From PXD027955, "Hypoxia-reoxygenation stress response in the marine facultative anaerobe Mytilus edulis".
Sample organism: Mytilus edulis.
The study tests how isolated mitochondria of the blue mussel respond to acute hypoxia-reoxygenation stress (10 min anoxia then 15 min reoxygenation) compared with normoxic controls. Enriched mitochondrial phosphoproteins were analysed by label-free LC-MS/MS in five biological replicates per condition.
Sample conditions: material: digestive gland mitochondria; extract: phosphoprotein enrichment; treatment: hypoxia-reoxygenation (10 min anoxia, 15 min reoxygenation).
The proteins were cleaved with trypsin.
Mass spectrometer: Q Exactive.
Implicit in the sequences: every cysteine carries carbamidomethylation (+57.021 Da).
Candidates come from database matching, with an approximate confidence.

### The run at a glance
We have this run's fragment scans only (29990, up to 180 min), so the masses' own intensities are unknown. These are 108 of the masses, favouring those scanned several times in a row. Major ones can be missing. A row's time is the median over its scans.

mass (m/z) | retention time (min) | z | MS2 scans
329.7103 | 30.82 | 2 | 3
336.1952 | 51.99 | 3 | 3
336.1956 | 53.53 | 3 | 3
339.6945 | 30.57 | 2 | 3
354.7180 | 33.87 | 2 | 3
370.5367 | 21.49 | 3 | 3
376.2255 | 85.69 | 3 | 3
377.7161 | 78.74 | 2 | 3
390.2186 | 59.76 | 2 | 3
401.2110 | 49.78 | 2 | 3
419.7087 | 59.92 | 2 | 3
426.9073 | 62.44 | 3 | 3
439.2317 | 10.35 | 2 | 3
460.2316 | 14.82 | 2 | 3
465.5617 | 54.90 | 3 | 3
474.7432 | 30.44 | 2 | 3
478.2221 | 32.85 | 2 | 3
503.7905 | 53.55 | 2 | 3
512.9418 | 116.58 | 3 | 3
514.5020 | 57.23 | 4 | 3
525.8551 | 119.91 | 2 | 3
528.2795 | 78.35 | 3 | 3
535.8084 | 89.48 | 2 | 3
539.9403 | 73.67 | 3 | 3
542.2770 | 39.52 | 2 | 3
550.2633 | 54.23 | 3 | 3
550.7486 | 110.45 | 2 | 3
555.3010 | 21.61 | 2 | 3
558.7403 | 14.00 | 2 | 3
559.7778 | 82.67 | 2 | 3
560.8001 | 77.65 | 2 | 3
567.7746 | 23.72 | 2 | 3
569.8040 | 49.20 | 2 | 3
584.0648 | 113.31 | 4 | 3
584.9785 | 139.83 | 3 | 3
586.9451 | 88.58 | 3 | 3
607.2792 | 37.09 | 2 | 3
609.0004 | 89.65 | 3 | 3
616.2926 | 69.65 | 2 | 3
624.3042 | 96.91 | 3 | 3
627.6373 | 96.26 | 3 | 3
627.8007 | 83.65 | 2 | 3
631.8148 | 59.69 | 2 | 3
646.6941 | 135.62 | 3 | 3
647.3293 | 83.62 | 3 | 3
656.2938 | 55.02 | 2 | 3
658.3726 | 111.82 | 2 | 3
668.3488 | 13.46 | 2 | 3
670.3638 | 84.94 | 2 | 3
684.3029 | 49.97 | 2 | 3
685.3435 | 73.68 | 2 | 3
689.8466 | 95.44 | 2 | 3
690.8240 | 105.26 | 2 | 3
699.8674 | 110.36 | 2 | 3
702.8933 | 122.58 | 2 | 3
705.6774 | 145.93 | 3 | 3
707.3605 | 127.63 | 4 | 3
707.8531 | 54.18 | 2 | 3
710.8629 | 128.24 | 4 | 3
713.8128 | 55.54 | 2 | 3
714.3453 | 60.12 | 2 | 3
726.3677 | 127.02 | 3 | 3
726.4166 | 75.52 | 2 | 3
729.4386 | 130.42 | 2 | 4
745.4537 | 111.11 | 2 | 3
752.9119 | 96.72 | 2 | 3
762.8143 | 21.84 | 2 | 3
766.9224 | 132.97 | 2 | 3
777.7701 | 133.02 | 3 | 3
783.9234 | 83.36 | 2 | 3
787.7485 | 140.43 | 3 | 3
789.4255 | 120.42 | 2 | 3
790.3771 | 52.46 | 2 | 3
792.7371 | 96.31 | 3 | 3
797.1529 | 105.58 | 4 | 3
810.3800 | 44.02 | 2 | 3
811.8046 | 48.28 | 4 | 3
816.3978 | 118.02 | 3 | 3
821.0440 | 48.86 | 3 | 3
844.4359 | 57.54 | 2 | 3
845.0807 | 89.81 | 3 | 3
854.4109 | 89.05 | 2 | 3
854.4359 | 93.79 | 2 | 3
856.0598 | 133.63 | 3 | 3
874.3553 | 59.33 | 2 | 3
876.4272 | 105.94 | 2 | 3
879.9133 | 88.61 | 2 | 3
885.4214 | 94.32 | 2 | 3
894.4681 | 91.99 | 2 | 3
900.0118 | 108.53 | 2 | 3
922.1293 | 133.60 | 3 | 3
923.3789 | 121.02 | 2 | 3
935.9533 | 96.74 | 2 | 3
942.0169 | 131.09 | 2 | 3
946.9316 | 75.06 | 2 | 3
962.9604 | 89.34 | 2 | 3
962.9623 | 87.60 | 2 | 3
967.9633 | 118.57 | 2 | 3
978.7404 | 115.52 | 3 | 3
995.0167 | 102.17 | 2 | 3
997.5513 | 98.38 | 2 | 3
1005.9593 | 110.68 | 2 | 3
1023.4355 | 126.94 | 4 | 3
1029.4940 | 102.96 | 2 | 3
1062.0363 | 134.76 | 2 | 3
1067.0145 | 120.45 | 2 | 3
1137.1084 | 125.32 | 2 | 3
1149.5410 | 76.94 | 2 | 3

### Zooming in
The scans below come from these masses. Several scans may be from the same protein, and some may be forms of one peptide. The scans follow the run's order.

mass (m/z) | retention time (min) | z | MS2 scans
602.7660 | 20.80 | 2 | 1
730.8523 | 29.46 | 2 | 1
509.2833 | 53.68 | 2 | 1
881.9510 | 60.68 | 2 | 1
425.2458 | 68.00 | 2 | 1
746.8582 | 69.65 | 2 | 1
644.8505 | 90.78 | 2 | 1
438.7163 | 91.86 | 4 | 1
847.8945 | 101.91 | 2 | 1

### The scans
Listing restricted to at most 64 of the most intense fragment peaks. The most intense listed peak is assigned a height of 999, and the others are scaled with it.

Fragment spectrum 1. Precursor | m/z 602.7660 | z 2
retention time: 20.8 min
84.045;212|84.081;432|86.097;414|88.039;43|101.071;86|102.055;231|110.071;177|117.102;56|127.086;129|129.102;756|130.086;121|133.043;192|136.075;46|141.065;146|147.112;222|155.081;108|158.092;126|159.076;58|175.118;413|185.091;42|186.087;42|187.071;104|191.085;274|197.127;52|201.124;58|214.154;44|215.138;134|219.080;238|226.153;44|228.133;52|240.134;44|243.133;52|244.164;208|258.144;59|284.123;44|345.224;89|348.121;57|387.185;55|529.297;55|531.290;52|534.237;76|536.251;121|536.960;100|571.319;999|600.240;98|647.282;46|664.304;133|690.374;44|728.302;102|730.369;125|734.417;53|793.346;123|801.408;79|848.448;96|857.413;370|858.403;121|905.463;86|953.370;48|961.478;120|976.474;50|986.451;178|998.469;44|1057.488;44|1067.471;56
Ion assignments: 175.118 is y1 +R; 345.224 is y3 +AV; 571.319 is y5 +PE; 857.413 is y8 +GND; 986.451 is y9 +E; 1057.488 is y10 +A; 219.080 is b2 +M[+15.9949]A; 348.121 is b3 +E; 158.092 is y1-NH3; 155.081 is b2-CH4SO; 284.123 is b3-CH4SO; 191.085 is a2; 84.045 is imm E-H2O; 88.039 is imm D; 102.055 is imm E
Putative peptide: M[+15.9949]AEGNDPEAVR 0.99

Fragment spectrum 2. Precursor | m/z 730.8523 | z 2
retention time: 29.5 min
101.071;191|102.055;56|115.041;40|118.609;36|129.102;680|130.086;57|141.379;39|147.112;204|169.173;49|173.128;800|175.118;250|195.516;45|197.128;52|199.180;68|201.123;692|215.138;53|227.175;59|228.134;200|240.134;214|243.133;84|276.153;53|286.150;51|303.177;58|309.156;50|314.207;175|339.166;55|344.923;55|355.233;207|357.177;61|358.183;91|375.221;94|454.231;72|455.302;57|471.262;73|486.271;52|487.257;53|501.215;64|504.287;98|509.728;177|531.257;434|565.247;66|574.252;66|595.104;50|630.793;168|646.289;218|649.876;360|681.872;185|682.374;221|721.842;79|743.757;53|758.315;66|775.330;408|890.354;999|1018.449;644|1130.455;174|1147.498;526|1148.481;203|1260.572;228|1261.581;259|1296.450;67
Ion assignments: 175.118 is y1 +R; 303.177 is y2 +Q; 531.257 is y4 +NN; 646.289 is y5 +D; 775.330 is y6 +E; 890.354 is y7 +D; 1018.449 is y8 +K; 509.728 is y8^2; 1147.498 is y9 +E; 574.252 is y9^2; 1260.572 is y10 +L; 630.793 is y10^2; 201.123 is b2 +SL; 314.207 is b3 +L; 286.150 is y2-NH3; 501.215 is y8-NH3^2; 1130.455 is y9-NH3; 565.247 is y9-H2O^2; 173.128 is a2; 721.842 is parent-H2O^2; 199.180 is int(LL-CO); 215.138 is int(LE-CO); 227.175 is int(LL); 243.133 is int(LE); 101.071 is imm Q; 102.055 is imm E; 1261.581 is y10+i
Putative peptide: SLLEKDEDNNQR 0.99

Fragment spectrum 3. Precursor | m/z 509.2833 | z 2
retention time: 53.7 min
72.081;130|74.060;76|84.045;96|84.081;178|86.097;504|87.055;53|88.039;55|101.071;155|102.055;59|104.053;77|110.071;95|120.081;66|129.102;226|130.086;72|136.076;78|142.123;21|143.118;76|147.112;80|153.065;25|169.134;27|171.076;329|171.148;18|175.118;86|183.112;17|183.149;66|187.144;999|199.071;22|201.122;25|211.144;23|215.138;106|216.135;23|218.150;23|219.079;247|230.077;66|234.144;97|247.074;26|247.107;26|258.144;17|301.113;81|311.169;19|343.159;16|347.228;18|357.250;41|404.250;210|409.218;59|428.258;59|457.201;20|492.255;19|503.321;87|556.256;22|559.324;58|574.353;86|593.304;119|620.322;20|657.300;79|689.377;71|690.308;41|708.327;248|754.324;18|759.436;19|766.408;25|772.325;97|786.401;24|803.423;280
Ion assignments: 147.112 is y1 +K; 234.144 is y2 +S; 347.228 is y3 +L; 404.250 is y4 +G; 503.321 is y5 +V; 574.353 is y6 +A; 689.377 is y7 +D; 803.423 is y8 +N; 215.138 is b2 +TL; 129.102 is y1-H2O; 130.086 is y1-NH3; 216.135 is y2-H2O; 786.401 is y8-NH3; 311.169 is b3-H2O; 766.408 is b8-H2O; 74.060 is a1; 187.144 is a2; 183.112 is int(LS-H2O); 201.122 is int(LS); 230.077 is int(ND); 258.144 is int(GLS); 301.113 is int(NDA); 343.159 is int(LND); 72.081 is imm V; 84.081 is imm K-NH3; 86.097 is imm L/I; 87.055 is imm N; 88.039 is imm D
Putative peptide: TLNDAVGLSK 0.99
Apparently also in the isolation window: DMDTM[+15.9949]SFR/2 at m/z 509.70, with 175.118 is y1; 247.074 is b2; 409.218 is y3; 556.256 is y4; 657.300 is y5; 772.325 is y6

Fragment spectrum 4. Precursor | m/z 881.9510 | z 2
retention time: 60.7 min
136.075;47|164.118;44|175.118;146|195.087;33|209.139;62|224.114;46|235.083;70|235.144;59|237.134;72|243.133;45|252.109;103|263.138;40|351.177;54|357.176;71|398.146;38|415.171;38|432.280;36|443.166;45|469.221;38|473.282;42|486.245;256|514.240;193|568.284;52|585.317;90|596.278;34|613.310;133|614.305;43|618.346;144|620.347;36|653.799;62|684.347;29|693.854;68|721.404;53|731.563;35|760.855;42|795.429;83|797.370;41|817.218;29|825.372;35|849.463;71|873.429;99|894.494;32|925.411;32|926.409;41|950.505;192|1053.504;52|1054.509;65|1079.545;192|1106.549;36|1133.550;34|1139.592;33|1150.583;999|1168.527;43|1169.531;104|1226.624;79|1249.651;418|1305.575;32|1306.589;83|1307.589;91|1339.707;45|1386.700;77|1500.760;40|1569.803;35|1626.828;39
Ion assignments: 175.118 is y1 +R; 473.282 is y4 +NAL; 620.347 is y5 +F; 721.404 is y6 +T; 849.463 is y7 +Q; 950.505 is y8 +T; 1079.545 is y9 +E; 1150.583 is y10 +A; 1249.651 is y11 +V; 1386.700 is y12 +H; 693.854 is y12^2; 1500.760 is y13 +N; 263.138 is b2 +VY; 514.240 is b4 +NH; 613.310 is b5 +V; 684.347 is b6 +A; 1133.550 is y10-NH3; 596.278 is b5-NH3; 235.144 is a2; 486.245 is a4; 585.317 is a5; 873.429 is parent-NH3^2; 209.139 is int(HV-CO); 224.114 is int(NH-CO); 237.134 is int(HV); 252.109 is int(NH); 351.177 is int(NHV); 415.171 is int(YNH); 136.075 is imm Y
Putative peptide: VYNHVAETQTFNALR 0.99
Apparently also in the isolation window: IENVHDKEVEFMDR/2 at m/z 880.92, with 243.133 is b2; 357.176 is b3; 925.411 is y7; 1053.504 is y8; 1168.527 is y9

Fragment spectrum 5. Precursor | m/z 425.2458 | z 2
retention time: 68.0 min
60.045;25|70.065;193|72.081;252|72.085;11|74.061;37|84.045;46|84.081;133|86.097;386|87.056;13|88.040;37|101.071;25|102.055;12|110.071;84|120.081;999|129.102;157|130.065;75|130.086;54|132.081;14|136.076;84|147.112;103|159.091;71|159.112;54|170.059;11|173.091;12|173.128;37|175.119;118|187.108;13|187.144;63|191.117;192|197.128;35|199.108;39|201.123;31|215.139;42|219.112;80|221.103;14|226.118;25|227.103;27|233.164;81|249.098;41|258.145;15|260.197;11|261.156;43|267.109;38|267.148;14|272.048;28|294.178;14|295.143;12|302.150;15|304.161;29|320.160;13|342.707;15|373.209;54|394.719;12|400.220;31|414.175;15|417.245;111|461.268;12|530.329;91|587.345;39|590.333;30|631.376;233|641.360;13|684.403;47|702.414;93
Ion assignments: 175.119 is y1 +R; 304.161 is y2 +E; 417.245 is y3 +L; 530.329 is y4 +L; 631.376 is y5 +T; 702.414 is y6 +A; 219.112 is b2 +FA; 320.160 is b3 +T; 400.220 is y3-NH3; 684.403 is y6-H2O; 342.707 is y6-H2O^2; 302.150 is b3-H2O; 191.117 is a2; 173.091 is int(AT); 187.144 is int(TL-CO); 197.128 is int(TL-H2O); 215.139 is int(TL); 74.061 is imm T; 84.045 is imm E-H2O; 86.097 is imm L/I; 102.055 is imm E; 120.081 is imm F
Putative peptide: FATLLER 0.99

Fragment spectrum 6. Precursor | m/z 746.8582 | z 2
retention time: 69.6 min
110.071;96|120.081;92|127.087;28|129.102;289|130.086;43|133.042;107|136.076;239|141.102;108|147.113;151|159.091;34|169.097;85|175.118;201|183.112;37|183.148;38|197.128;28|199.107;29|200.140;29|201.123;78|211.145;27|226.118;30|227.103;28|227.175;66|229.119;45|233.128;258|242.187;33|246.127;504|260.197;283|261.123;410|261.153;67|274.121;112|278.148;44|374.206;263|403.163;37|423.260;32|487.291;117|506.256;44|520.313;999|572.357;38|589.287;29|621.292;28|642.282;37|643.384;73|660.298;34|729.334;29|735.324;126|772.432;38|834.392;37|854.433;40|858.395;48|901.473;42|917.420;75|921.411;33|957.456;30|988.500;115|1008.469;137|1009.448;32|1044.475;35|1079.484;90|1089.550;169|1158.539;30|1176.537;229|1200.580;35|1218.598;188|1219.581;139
Ion assignments: 175.118 is y1 +R; 572.357 is y5; 643.384 is y6 +A; 772.432 is y7 +E; 901.473 is y8 +E; 988.500 is y9 +S; 1089.550 is y10 +T; 1218.598 is y11 +E; 274.121 is b2 +CI; 403.163 is b3 +E; 1200.580 is y11-H2O; 133.042 is a1; 246.127 is a2
Putative peptide: CIETSEEAINIGR isolated at M+1 0.99

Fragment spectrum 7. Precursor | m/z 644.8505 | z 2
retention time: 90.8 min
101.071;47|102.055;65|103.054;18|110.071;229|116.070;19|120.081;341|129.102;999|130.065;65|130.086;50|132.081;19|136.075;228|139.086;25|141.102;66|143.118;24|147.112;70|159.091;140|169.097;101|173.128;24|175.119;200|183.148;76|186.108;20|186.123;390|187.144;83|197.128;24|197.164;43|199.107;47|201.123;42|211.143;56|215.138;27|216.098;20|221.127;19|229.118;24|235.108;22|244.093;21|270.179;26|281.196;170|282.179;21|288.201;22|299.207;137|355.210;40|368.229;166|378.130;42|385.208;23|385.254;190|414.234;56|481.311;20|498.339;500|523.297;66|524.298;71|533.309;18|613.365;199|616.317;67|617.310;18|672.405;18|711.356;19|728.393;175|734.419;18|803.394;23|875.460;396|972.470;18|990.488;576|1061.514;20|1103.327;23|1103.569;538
Ion assignments: 175.119 is y1 +R; 288.201 is y2 +L; 385.254 is y3 +P; 498.339 is y4 +L; 613.365 is y5 +D; 728.393 is y6 +D; 875.460 is y7 +F; 990.488 is y8 +D; 1103.569 is y9 +L; 186.123 is b2 +GK; 299.207 is b3 +L; 414.234 is b4 +D; 368.229 is y3-NH3; 481.311 is y4-NH3; 972.470 is y8-H2O; 169.097 is b2-NH3; 281.196 is b3-H2O; 282.179 is b3-NH3; 183.148 is int(LP-CO); 201.123 is int(LD-CO); 211.143 is int(LP); 229.118 is int(LD); 378.130 is int(DFD); 120.081 is imm F
Putative peptide: GKLDFDDLPLR 0.99

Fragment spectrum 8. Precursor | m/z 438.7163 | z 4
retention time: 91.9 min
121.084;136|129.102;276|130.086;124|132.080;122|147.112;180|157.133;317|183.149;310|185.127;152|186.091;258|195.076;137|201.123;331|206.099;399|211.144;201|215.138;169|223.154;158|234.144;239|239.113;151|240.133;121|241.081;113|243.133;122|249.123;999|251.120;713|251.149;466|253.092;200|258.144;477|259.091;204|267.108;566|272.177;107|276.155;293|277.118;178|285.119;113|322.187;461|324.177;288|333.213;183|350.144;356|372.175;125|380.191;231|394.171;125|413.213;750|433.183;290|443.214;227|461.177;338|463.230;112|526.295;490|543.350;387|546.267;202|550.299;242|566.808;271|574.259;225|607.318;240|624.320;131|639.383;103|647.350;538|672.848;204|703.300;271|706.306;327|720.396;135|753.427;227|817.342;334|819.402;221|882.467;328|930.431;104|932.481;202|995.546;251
Ion assignments: 147.112 is y1 +K; 276.155 is y2 +E; 413.213 is y3 +H; 526.295 is y4 +L; 639.383 is y5 +I; 753.427 is y6 +N; 882.467 is y7 +E; 995.546 is y8 +L; 566.808 is y9^2 +H; 624.320 is y10^2 +D; 672.848 is y11^2 +P; 129.102 is y1-H2O; 130.086 is y1-NH3; 258.144 is y2-H2O; 251.120 is a2; 350.144 is int(PDH); 380.191 is int(HLE); 463.230 is int(PDHL)
Putative peptide: MFEPDHLENILHEK 0.99

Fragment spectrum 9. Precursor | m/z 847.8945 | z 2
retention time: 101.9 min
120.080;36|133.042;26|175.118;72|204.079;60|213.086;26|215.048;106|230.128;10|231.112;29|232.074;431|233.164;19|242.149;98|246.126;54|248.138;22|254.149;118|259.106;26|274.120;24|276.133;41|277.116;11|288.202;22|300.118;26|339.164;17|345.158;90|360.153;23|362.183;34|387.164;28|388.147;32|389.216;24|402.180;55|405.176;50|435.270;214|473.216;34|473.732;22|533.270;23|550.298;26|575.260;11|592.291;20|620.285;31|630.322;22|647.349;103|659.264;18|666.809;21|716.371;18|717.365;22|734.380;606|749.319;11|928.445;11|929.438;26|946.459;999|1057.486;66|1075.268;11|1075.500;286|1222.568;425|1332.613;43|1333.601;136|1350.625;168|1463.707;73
Ion assignments: 175.118 is y1 +R; 288.202 is y2 +I; 435.270 is y3 +F; 550.298 is y4 +D; 647.349 is y5 +P; 734.380 is y6 +S; 946.459 is y8 +PD; 473.732 is y8^2; 1075.500 is y9 +E; 1222.568 is y10 +F; 1350.625 is y11 +Q; 1463.707 is y12 +I; 232.074 is b2 +AC; 345.158 is b3 +I; 473.216 is b4 +Q; 620.285 is b5 +F; 749.319 is b6 +E; 533.270 is y4-NH3; 630.322 is y5-NH3; 716.371 is y6-H2O; 928.445 is y8-H2O; 929.438 is y8-NH3; 1057.486 is y9-H2O; 1332.613 is y11-H2O; 1333.601 is y11-NH3; 666.809 is y11-H2O^2; 204.079 is a2; 592.291 is a5; 213.086 is int(PD); 242.149 is int(IQ); 246.126 is int(CI-CO); 248.138 is int(QF-CO); 259.106 is int(FE-H2O); 274.120 is int(CI); 276.133 is int(QF); 277.116 is int(FE); 300.118 is int(PDS); 360.153 is int(PDF); 387.164 is int(QFE-H2O); 389.216 is int(IQF); 402.180 is int(CIQ); 405.176 is int(QFE); 659.264 is int(PDSPDF); 120.080 is imm F; 133.042 is imm C(cam)
Putative peptide: ACIQFEPDSPDFIR 0.99

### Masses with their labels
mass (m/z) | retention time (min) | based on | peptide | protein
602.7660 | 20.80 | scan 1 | M[+15.9949]AEGNDPEAVR | Stress-induced-phosphoprotein 1 (A0A8S3T947)
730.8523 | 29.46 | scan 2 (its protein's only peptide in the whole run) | SLLEKDEDNNQR | C-type lectin domain-containing protein (A0A8S3RBN3) (rests on one peptide)
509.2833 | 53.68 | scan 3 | TLNDAVGLSK | PIEZO1_2 (A0A8S3RFI7)
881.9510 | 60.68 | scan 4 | VYNHVAETQTFNALR | MRPS22 (A0A8S3U5S4)
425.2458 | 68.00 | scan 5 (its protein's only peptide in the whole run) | FATLLER | Omega-crystallin (A0A8S3TQE0) (rests on one peptide)
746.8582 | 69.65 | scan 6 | CIETSEEAINIGR isolated at M+1 | Stress-induced-phosphoprotein 1 (A0A8S3T947)
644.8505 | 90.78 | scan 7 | GKLDFDDLPLR | RDH12 (A0A8S3UV66)
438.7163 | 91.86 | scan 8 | MFEPDHLENILHEK | MRPS22 (A0A8S3U5S4)
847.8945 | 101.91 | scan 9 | ACIQFEPDSPDFIR | MRPS22 (A0A8S3U5S4)

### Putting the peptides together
- Scans 1 and 6: 2 peptides of Stress-induced-phosphoprotein 1 (MEDL_42890, A0A8S3T947). These scans cover residues 169-181 and 364-374 of its 431 residues.
- Scans 4, 8 and 9: 3 peptides of MRPS22 (MEDL_51162, A0A8S3U5S4). These scans cover residues 129-142, 151-164 and 169-183 of its 321 residues.